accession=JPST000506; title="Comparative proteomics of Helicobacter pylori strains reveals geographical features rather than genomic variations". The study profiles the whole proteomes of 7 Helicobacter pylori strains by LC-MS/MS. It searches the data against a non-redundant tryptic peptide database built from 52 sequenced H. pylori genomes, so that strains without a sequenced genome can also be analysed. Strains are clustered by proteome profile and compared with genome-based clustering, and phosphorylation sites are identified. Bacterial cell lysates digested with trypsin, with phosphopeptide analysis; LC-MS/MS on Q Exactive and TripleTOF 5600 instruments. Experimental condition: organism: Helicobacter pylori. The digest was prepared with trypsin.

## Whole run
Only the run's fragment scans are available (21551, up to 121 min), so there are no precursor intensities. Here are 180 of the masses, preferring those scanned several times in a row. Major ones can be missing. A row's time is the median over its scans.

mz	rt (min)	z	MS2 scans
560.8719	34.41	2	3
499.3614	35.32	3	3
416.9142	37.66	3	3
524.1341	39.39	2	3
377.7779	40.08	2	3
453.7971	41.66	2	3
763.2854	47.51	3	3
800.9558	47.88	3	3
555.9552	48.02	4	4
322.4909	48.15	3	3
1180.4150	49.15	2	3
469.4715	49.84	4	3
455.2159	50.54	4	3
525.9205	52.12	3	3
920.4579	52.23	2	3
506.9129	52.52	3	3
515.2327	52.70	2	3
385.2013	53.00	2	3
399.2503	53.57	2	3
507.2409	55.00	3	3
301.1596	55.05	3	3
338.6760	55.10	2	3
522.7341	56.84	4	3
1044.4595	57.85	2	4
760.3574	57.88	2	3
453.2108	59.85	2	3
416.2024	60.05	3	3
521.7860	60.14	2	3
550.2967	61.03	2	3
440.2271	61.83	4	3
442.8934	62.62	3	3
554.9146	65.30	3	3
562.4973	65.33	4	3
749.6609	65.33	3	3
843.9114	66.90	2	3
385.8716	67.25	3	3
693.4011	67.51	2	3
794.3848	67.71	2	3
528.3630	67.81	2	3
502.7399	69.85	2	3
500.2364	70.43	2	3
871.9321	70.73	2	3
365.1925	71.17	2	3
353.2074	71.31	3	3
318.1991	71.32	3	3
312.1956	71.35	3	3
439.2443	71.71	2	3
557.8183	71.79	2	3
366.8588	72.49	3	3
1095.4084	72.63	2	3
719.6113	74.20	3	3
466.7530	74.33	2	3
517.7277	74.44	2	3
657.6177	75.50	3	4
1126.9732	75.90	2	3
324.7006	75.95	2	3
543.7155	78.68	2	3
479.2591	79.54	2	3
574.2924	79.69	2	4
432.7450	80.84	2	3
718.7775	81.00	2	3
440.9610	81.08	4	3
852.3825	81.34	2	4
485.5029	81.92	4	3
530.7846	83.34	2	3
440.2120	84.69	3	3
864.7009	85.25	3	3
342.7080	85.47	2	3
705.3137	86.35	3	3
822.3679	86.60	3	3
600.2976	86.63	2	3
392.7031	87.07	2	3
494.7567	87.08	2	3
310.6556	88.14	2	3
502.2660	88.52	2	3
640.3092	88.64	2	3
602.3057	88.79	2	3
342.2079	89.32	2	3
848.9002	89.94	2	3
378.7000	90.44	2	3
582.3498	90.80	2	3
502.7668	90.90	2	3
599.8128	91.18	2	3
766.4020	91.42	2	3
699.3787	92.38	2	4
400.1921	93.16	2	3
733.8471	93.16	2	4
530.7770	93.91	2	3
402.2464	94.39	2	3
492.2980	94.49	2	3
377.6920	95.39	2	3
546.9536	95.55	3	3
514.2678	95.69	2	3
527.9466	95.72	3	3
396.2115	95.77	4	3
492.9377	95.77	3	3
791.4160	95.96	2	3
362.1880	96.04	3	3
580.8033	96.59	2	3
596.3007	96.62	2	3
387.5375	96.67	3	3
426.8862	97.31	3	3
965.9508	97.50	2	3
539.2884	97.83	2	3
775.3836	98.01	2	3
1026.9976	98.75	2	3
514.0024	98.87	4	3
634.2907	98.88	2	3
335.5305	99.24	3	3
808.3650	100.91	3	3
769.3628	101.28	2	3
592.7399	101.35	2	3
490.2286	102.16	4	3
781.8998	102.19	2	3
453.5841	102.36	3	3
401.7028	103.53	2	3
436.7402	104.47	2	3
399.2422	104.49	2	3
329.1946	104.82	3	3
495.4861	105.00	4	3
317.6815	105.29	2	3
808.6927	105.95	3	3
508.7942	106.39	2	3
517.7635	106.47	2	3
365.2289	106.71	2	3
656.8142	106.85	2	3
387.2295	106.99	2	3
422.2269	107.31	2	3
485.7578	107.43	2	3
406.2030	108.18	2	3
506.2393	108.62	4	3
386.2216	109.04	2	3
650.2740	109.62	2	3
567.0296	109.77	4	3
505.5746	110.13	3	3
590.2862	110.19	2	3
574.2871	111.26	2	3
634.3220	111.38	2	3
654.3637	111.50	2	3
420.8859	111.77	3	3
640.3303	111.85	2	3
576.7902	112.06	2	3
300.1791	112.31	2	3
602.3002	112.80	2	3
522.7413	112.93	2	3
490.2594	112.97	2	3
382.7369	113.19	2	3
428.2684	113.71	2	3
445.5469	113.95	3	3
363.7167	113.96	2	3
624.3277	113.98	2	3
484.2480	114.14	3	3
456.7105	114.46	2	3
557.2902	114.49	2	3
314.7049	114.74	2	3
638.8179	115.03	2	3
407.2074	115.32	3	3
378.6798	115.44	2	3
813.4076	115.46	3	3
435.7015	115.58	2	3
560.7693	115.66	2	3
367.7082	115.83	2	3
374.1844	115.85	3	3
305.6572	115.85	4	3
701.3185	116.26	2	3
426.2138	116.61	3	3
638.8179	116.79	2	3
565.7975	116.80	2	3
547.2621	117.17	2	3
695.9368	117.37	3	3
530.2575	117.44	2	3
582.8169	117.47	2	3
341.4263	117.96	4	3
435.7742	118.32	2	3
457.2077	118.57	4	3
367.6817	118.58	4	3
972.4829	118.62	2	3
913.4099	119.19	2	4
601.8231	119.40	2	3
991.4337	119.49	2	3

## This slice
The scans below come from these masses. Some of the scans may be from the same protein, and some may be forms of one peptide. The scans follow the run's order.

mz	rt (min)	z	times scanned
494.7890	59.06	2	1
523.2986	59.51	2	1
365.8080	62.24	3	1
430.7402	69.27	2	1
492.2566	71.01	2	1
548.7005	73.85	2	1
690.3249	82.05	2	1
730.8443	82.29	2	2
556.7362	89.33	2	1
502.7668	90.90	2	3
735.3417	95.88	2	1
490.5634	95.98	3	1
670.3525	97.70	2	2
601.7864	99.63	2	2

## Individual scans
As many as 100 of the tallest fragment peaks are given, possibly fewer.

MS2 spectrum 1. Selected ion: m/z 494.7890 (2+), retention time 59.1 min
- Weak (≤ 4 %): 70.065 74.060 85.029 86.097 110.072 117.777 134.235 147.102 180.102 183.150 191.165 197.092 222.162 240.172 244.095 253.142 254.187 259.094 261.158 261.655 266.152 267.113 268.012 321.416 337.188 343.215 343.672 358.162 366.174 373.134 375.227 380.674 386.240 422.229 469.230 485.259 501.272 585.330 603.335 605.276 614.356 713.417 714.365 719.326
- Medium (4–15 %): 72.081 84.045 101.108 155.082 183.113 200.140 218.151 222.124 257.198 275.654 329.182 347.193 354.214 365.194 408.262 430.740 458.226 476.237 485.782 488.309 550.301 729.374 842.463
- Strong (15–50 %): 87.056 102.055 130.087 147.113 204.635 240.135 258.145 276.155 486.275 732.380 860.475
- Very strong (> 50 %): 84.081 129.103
Fragment assignments: 129.103 is y1-H2O, 84.081 is imm(K-NH3), 147.113 is y1, 486.275 is precursor-NH3^2, 102.055 is imm(E), 130.087 is y1-NH3, 860.475 is y7, 276.155 is y2, 258.145 is y2-H2O, 732.380 is y6, 101.108 is a1, 84.045 is imm(E-H2O), 842.463 is b7, 257.198 is b2, 488.309 is y4, 72.081 is imm(V), 430.740 is y7^2, 485.782 is precursor-H2O^2, 585.330 is y5-H2O, 86.097 is imm(L/I), 240.172 is b2-NH3, 603.335 is y5, 501.272 is b4, 422.229 is y7-NH3^2, 713.417 is b6, 714.365 is y6-H2O, 375.227 is y3, 386.240 is b3, 358.162 is EDL internal, 614.356 is b5
Proposed sequence: KKEDLVEK (high)

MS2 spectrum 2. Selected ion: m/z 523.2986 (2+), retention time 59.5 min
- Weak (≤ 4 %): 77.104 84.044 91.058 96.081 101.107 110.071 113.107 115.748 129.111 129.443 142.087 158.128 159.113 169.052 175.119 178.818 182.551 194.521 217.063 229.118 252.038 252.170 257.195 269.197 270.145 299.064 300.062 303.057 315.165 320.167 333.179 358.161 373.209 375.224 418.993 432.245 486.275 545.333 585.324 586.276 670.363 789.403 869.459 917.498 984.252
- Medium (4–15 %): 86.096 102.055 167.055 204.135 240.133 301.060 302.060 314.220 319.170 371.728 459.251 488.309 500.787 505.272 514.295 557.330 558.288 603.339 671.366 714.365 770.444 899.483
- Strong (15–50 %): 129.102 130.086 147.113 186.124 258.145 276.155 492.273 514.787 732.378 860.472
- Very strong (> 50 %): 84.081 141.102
Compared with scan 1, this peptide measures about 57.02 Da heavier. Recurring here: scan 1's y1, y2, y3, y4, y5, y6 and y7. Shifted by that mass: that scan's b2 to 314.220, b4 to 558.288, b5 to 671.366, b6 to 770.444, b7 to 899.483.
Fragment assignments: 84.081 is imm(K-NH3), 129.102 is y1-H2O, 860.472 is y7, 147.113 is y1, 732.378 is y6, 186.124 is b1, 514.787 is precursor-NH3^2, 258.145 is y2-H2O, 276.155 is y2, 130.086 is y1-NH3, 770.444 is b6, 899.483 is b7, 488.309 is y4, 714.365 is y6-H2O, 671.366 is b5, 102.055 is imm(E), 514.295 is precursor-H2O^2, 558.288 is b4, 86.096 is imm(L/I), 314.220 is b2, 603.339 is y5, 229.118 is DL internal, 84.044 is imm(E-H2O), 585.324 is y5-H2O, 358.161 is EDL internal, 375.224 is y3, 101.107 is imm(K), 158.128 is a1
Proposed sequence: (+57.02)-KKEDLVEK (low); alternatively K(+57.02)KEDLVEK (very low)
The peaks do not settle the modification site.

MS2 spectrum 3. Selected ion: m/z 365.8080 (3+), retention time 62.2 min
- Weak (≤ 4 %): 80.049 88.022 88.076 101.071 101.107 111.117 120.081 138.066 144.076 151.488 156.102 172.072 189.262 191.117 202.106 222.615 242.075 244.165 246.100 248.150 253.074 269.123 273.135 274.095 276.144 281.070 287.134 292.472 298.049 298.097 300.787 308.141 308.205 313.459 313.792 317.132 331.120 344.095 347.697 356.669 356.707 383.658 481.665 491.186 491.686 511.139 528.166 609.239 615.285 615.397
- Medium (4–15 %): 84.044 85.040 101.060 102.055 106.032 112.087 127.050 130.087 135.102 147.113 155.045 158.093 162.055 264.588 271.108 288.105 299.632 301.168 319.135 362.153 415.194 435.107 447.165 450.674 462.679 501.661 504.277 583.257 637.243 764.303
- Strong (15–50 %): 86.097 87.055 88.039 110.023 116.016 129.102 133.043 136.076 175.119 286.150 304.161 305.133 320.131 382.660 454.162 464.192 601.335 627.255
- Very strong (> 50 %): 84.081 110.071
Fragment assignments: 110.071 is imm(H), 175.119 is y1, 136.076 is imm(Y), 627.255 is y4, 87.055 is a1, 304.161 is y2, 464.192 is y3, 382.660 is y5^2, 454.162 is y6-NH3^2, 286.150 is y2-H2O, 133.043 is imm(C(cam)), 155.045 is b2-NH3, 84.044 is imm(E-H2O), 112.087 is imm(R-NH3), 447.165 is y3-NH3, 102.055 is imm(E), 462.679 is y6^2, 158.093 is y1-NH3, 144.076 is a2, 287.134 is y2-NH3, 491.686 is y7^2 M+1, 172.072 is b2, 491.186 is y7^2, 609.239 is y4-H2O
Proposed sequence: NGC(+57.02)HYC(+57.02)ER (high)

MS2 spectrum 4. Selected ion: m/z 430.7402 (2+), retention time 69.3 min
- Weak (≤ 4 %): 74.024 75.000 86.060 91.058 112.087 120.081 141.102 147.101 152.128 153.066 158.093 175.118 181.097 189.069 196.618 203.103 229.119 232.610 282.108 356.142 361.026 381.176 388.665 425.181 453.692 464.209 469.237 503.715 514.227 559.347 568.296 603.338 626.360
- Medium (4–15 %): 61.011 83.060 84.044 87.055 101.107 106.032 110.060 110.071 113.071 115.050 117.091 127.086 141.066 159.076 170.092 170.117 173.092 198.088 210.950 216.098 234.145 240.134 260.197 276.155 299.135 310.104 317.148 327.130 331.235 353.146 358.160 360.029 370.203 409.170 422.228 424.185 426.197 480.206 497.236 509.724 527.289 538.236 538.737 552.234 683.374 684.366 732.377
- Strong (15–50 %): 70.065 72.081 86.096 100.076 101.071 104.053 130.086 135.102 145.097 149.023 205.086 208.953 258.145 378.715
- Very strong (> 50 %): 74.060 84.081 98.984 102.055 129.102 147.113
Fragment assignments: 84.081 is imm(K-NH3), 129.102 is y1-H2O, 147.113 is y1, 102.055 is imm(E), 130.086 is y1-NH3, 86.096 is imm(L/I), 72.081 is imm(V), 258.145 is b2, 84.044 is imm(E-H2O), 422.228 is precursor-NH3^2, 732.377 is y6, 240.134 is b2-H2O, 276.155 is y2, 101.107 is a1, 603.338 is y5, 356.142 is b3-NH3, 568.296 is b5-NH3
Proposed sequence: KEDLVEK (very low)

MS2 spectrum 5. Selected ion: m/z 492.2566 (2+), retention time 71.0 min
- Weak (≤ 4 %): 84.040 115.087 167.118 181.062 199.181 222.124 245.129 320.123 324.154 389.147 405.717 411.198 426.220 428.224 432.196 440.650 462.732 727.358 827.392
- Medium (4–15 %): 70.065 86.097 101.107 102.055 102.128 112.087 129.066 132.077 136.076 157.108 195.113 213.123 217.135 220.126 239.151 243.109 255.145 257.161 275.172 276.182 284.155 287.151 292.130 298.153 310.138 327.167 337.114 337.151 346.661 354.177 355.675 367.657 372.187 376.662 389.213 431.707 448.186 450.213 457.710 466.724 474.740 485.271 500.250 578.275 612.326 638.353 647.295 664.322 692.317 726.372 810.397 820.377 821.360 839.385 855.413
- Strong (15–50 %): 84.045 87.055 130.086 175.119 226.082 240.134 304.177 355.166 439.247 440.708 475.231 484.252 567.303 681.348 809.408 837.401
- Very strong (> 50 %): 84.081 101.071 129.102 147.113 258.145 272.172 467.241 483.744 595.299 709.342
Fragment assignments: 129.102 is y1-H2O, 84.081 is imm(K-NH3), 483.744 is precursor-NH3^2, 595.299 is b4, 258.145 is y2-NH3, 467.241 is b3, 709.342 is b5, 147.113 is y1, 101.071 is imm(Q), 84.045 is imm(Q-NH3), 130.086 is y1-NH3, 87.055 is imm(N), 304.177 is b2, 809.408 is a6, 439.247 is a3, 567.303 is a4, 837.401 is b6, 681.348 is a5, 257.161 is y2-H2O, 692.317 is b5-NH3, 136.076 is imm(Y), 112.087 is imm(R-NH3), 275.172 is y2, 298.153 is b4^2, 389.213 is y3, 372.187 is y3-NH3, 276.182 is a2, 820.377 is b6-NH3, 101.107 is imm(K), 346.661 is b5-NH3^2, 287.151 is b2-NH3, 450.213 is b3-NH3, 578.275 is b4-NH3, 500.250 is y4-NH3
Proposed sequence: RFYQNQK (high)

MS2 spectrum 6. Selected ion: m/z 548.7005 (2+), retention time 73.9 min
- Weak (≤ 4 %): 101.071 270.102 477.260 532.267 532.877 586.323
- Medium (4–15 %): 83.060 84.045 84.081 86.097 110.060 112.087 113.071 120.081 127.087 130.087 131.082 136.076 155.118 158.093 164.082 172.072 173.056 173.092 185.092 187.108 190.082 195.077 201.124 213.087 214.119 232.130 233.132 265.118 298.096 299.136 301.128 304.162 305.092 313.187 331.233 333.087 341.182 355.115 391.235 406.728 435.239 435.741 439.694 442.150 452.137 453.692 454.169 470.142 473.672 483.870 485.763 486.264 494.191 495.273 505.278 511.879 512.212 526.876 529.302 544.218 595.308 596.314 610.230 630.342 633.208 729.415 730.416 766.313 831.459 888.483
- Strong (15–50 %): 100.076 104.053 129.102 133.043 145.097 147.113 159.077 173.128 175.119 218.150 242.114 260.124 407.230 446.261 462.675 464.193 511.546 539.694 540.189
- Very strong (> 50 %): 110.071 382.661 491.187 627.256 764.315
Compared with scan 3, this peptide measures about 0.98 Da heavier. Shared peaks include scan 3's y1, y2, y3, y4, y5^2, y6^2 and y7^2. Shifted by that mass: scan 3's b2 to 173.056.
Fragment assignments: 627.256 is y4, 382.661 is y5^2, 491.187 is y7^2, 110.071 is imm(H), 764.315 is y5, 464.193 is y3, 540.189 is precursor-NH3^2, 133.043 is imm(C(cam)), 175.119 is y1, 462.675 is y6^2, 539.694 is precursor-H2O^2, 442.150 is a4, 470.142 is b4, 333.087 is b3, 305.092 is a3, 633.208 is b5, 298.096 is C(+57.02)H internal, 112.087 is imm(R-NH3), 173.056 is b2, 304.162 is y2, 84.045 is imm(E-H2O), 158.093 is y1-NH3, 610.230 is y4-NH3, 301.128 is HY internal, 452.137 is b4-H2O, 136.076 is imm(Y), 270.102 is C(+57.02)H-CO internal
Proposed sequence: N(+0.98)GC(+57.02)HYC(+57.02)ER (high)

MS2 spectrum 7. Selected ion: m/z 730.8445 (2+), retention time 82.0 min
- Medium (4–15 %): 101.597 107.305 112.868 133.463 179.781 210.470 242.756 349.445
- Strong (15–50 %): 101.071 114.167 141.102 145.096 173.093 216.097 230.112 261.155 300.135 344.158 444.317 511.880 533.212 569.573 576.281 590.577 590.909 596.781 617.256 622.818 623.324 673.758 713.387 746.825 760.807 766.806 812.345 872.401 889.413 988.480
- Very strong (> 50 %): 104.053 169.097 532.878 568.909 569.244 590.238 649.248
Fragment assignments: 104.053 is imm(M), 889.413 is y8, 576.281 is y5, 101.071 is imm(Q), 988.480 is y9, 872.401 is y8-NH3, 344.158 is b3, 216.097 is b2, 261.155 is y2
Proposed sequence: NTQEVQANPM(+15.99)ANK (high)

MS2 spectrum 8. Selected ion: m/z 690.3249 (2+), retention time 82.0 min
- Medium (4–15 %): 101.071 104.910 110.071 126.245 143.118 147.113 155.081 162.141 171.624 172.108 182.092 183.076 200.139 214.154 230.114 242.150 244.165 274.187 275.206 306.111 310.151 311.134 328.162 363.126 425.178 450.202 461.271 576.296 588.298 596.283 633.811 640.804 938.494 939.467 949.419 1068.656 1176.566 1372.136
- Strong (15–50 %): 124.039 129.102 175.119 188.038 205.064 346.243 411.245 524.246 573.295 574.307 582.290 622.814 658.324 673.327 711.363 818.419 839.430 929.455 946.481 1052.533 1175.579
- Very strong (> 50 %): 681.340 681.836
Fragment assignments: 205.064 is b2, 946.481 is y8, 1175.579 is y10, 129.102 is y1-H2O, 929.455 is y8-NH3, 658.324 is precursor-CH4SO^2, 818.419 is y7, 346.243 is y3, 588.298 is y10^2, 147.113 is y1, 306.111 is b3, 461.271 is y4, 101.071 is imm(Q), 275.206 is y2, 576.296 is y5
Proposed sequence: GM(+15.99)TQQELDDAKK (high)

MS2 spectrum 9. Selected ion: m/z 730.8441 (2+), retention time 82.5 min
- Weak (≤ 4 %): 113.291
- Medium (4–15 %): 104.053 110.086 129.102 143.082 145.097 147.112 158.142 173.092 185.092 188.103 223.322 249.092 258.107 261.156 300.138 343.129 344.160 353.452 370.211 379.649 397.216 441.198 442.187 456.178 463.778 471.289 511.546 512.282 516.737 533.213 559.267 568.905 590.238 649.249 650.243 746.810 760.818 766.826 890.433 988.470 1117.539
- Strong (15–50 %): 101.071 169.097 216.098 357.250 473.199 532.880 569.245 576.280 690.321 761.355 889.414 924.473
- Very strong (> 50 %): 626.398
Same precursor as scan 7. Shared peaks include scan 7's b2, b3, y2, y5 and y8.
Fragment assignments: 761.355 is y7, 576.280 is y5, 889.414 is y8, 101.071 is imm(Q), 690.321 is y6, 473.199 is b4, 216.098 is b2, 104.053 is imm(M), 261.156 is y2, 1117.539 is y10, 129.102 is y1-H2O, 147.112 is y1, 512.282 is y5-CH4SO, 559.267 is y10^2, 188.103 is a2, 456.178 is b4-NH3, 344.160 is b3
Proposed sequence: NTQEVQANPM(+15.99)ANK (high)

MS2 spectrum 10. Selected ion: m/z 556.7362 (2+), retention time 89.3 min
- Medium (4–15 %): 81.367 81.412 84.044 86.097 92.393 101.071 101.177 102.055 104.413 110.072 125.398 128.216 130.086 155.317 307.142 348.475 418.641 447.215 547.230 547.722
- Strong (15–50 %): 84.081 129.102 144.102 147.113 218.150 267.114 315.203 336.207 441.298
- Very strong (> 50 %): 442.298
Fragment assignments: none
Proposed sequence: no confident match

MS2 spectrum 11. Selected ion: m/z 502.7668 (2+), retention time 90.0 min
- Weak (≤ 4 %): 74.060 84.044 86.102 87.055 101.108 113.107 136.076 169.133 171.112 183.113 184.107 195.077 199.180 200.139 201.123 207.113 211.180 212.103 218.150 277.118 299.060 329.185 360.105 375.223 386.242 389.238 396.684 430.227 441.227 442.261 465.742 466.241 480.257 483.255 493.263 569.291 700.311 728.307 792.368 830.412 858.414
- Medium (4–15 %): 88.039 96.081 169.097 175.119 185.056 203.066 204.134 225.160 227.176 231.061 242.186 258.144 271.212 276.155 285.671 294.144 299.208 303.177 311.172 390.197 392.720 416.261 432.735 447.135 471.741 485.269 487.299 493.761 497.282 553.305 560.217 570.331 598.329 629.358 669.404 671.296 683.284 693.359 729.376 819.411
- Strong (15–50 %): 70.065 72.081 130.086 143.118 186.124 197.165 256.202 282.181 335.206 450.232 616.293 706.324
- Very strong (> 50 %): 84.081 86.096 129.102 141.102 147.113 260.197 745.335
Fragment assignments: 260.197 is y2, 147.113 is y1, 129.102 is y1-H2O, 84.081 is imm(K-NH3), 86.096 is imm(L/I), 745.335 is b6, 130.086 is y1-NH3, 706.324 is y6, 282.181 is b2-NH3, 819.411 is y7, 447.135 is SDED internal, 242.186 is y2-H2O, 88.039 is imm(D), 493.761 is precursor-H2O^2, 299.208 is b2, 271.212 is a2, 101.108 is imm(K), 84.044 is imm(E-H2O), 375.223 is y3, 360.105 is DED internal, 386.242 is b3, 728.307 is b6-NH3, 483.255 is b4-H2O, 858.414 is b7
Proposed sequence: K(+57.02)LSDEDIK (low); alternatively (+57.02)-KLSDEDIK (low)
The peaks do not settle the modification site.

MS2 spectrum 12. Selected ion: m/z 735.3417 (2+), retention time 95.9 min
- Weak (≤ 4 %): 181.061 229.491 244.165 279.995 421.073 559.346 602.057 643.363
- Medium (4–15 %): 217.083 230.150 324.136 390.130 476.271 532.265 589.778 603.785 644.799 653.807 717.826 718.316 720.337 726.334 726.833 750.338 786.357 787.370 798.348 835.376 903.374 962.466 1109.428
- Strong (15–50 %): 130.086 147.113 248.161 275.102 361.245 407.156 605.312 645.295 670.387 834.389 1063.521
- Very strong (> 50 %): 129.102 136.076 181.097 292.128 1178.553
Fragment assignments: 136.076 is imm(Y), 1178.553 is y10, 292.128 is b2, 129.102 is y1-H2O, 147.113 is y1, 834.389 is y7, 248.161 is y2, 407.156 is b3, 1063.521 is y9, 645.295 is y11-NH3^2, 275.102 is b2-NH3, 130.086 is y1-NH3, 605.312 is y5, 361.245 is y3, 962.466 is y8, 726.833 is precursor-NH3^2, 1109.428 is b9, 726.334 is precursor-H2O^2, 532.265 is y9^2, 476.271 is y4, 230.150 is y2-H2O, 653.807 is y11^2, 720.337 is y6, 644.799 is y11-H2O^2, 589.778 is y10^2, 390.130 is b3-NH3, 217.083 is DT internal, 750.338 is b6
Proposed sequence: YQDTKNDEDLTK (high)

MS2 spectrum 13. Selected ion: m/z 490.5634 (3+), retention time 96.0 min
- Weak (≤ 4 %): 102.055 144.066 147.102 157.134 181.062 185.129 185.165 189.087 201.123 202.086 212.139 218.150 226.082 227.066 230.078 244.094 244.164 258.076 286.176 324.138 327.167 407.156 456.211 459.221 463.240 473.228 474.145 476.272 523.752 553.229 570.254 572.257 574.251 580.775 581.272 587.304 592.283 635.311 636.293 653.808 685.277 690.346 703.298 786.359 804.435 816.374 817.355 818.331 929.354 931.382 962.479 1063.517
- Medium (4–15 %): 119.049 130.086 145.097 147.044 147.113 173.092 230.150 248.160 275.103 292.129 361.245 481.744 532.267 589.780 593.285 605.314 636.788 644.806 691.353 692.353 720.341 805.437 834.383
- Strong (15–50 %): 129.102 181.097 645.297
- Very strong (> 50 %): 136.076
The same neutral mass as scan 12, at another charge and at about the same time. Recurring here: scan 12's y5, y6, y7, y8, y9, y9^2, y10^2 and y11^2.
Fragment assignments: 136.076 is imm(Y), 129.102 is y1-H2O, 645.297 is y11-NH3^2, 147.113 is y1, 834.383 is y7, 248.160 is y2, 130.086 is y1-NH3, 589.780 is y10^2, 532.267 is y9^2, 361.245 is y3, 644.806 is y11-H2O^2, 292.129 is b2, 720.341 is y6, 230.150 is y2-H2O, 605.314 is y5, 481.744 is y8^2, 275.103 is b2-NH3, 476.272 is y4, 636.293 is b5, 244.094 is QD internal, 581.272 is y10-NH3^2, 653.808 is y11^2, 962.479 is y8, 817.355 is y7-NH3, 474.145 is NDED internal, 816.374 is y7-H2O, 407.156 is b3, 230.078 is ND internal, 580.775 is y10-H2O^2, 587.304 is y5-H2O, 459.221 is DTKN internal, 473.228 is y8-NH3^2, 1063.517 is y9, 102.055 is imm(E), 523.752 is y9-NH3^2
Proposed sequence: YQDTKNDEDLTK (high)

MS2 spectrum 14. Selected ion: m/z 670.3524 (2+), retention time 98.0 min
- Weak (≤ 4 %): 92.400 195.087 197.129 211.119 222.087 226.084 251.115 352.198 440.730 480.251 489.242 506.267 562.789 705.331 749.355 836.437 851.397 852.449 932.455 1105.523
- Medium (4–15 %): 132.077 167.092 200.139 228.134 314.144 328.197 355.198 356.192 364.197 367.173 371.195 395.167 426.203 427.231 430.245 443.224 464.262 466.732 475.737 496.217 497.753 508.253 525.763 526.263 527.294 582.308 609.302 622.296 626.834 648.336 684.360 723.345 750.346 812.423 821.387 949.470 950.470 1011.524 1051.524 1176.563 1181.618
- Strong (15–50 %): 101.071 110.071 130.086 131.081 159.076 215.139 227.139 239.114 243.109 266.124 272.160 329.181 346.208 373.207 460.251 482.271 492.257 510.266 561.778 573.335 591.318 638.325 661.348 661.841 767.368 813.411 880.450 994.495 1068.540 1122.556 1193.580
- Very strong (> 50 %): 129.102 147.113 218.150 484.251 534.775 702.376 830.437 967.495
Fragment assignments: 484.251 is y8^2, 830.437 is y7, 147.113 is y1, 967.495 is y8, 534.775 is y9^2, 129.102 is y1-H2O, 218.150 is y2, 702.376 is y6, 159.076 is b2, 110.071 is imm(H), 767.368 is b7, 272.160 is b3, 1068.540 is y9, 460.251 is y4, 880.450 is b8, 813.411 is y7-NH3, 661.841 is precursor-NH3^2, 591.318 is y10^2, 130.086 is y1-NH3, 573.335 is y5, 131.081 is a2, 994.495 is b9, 661.348 is precursor-H2O^2, 482.271 is a5, 638.325 is b6, 510.266 is b5, 239.114 is TH internal, 373.207 is b4, 101.071 is imm(Q), 329.181 is y3-NH3, 1122.556 is b10, 492.257 is b5-H2O, 346.208 is y3, 243.109 is NQ internal, 1193.580 is b11, 561.778 is b10^2, 215.139 is LT internal, 266.124 is HQ internal, 328.197 is y3-H2O, 526.263 is y9-NH3^2, 750.346 is b7-NH3, 497.753 is b9^2, 626.834 is y11^2, 200.139 is y2-H2O, 582.308 is y10-H2O^2, 812.423 is y7-H2O, 443.224 is y4-NH3, 496.217 is THQE internal, 367.173 is THQ internal, 950.470 is y8-NH3, 395.167 is HQE internal, 355.198 is b4-H2O, 427.231 is INQA internal, 1051.524 is y9-NH3, 228.134 is IN internal, 508.253 is HQEI internal, 1181.618 is y10, 356.192 is INQ internal, 314.144 is NQA internal, 371.195 is QEI internal, 1176.563 is b11-NH3, 475.737 is y8-NH3^2, 352.198 is LTH internal, 1105.523 is b10-NH3, 211.119 is TH-CO internal, 489.242 is b9-NH3^2, 749.355 is b7-H2O, 440.730 is b8^2, 197.129 is LT-H2O internal
Proposed sequence: SALTHQEINQAK (high)

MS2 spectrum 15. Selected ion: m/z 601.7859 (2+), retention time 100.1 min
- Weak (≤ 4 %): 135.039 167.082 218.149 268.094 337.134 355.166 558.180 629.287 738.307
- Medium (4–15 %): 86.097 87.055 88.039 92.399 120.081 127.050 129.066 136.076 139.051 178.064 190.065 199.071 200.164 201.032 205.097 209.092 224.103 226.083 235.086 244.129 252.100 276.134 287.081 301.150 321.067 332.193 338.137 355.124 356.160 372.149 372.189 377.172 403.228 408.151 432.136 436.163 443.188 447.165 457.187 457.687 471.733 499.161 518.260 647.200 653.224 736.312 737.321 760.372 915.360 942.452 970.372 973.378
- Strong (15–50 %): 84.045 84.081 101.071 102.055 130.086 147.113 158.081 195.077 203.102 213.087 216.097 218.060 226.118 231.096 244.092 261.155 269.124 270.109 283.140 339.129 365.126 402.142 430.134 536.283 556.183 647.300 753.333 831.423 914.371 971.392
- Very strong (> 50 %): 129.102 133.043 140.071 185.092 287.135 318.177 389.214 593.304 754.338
Fragment assignments: 129.102 is y1-H2O, 147.113 is y1, 84.081 is imm(K-NH3), 102.055 is imm(E), 84.045 is imm(E-H2O), 130.086 is y1-NH3, 101.071 is imm(Q), 216.097 is a2, 647.300 is y6, 244.092 is b2, 831.423 is y8, 86.097 is imm(L/I), 760.372 is y7, 87.055 is a1, 88.039 is imm(D), 372.149 is b3, 226.083 is b2-H2O, 372.189 is y7-NH3^2, 518.260 is y5, 403.228 is y4, 355.124 is b3-NH3, 332.193 is y3, 942.452 is y9-NH3, 443.188 is b4, 471.733 is y9-NH3^2, 629.287 is y6-H2O, 218.149 is y2
Proposed sequence: NEQALQ(+0.98)DANAK (fairly high)

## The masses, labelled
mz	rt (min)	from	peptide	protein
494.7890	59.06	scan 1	KKEDLVEK	C4-type zinc ribbon domain-containing protein (A0ABD7CCL2)
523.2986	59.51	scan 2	(+57.02)-KKEDLVEK (uncertain)	C4-type zinc ribbon domain-containing protein (A0ABD7CCL2), if the peptide is right
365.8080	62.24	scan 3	NGC(+57.02)HYC(+57.02)ER	Thioredoxin fold domain-containing protein (A0ABD7CDU5)
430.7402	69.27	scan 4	KEDLVEK (only a guess)	C4-type zinc ribbon domain-containing protein (A0ABD7CCL2), if the peptide is right
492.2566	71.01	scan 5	RFYQNQK	Acriflavin resistance protein (A0AB36KC38)
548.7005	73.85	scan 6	N(+0.98)GC(+57.02)HYC(+57.02)ER	Thioredoxin fold domain-containing protein (A0ABD7CDU5)
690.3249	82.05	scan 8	GM(+15.99)TQQELDDAKK	ymxG
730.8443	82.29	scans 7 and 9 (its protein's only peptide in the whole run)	NTQEVQANPM(+15.99)ANK	fliL (rests on one peptide)
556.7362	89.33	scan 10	not assigned	-
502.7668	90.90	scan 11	K(+57.02)LSDEDIK (site uncertain)	jhp_1148 (or a close relative)
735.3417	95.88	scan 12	YQDTKNDEDLTK	a variant or close relative of Thioredoxin fold domain-containing protein (A0ABD7CDU5)
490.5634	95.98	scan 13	YQDTKNDEDLTK	a variant or close relative of Thioredoxin fold domain-containing protein (A0ABD7CDU5)
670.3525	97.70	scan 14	SALTHQEINQAK	ymxG
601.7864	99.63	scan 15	NEQALQ(+0.98)DANAK	C4-type zinc ribbon domain-containing protein (A0ABD7CCL2)

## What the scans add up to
- Scans 1 and 15: 2 peptides of C4-type zinc ribbon domain-containing protein (HGK51_04675, A0ABD7CCL2). These scans cover residues 63-73 and 163-170 of its 258 residues. Scans 2 and 4 may belong here too.
- Scans 3, 6, 12 and 13: 2 peptides of Thioredoxin fold domain-containing protein (HGK51_05095, A0ABD7CDU5) or of its close relatives.
- Scans 8 and 14: 2 peptides of Non-peptidase homolog YmxG (ymxG, O25371). These scans cover residues 19-30 and 348-359 of its 432 residues.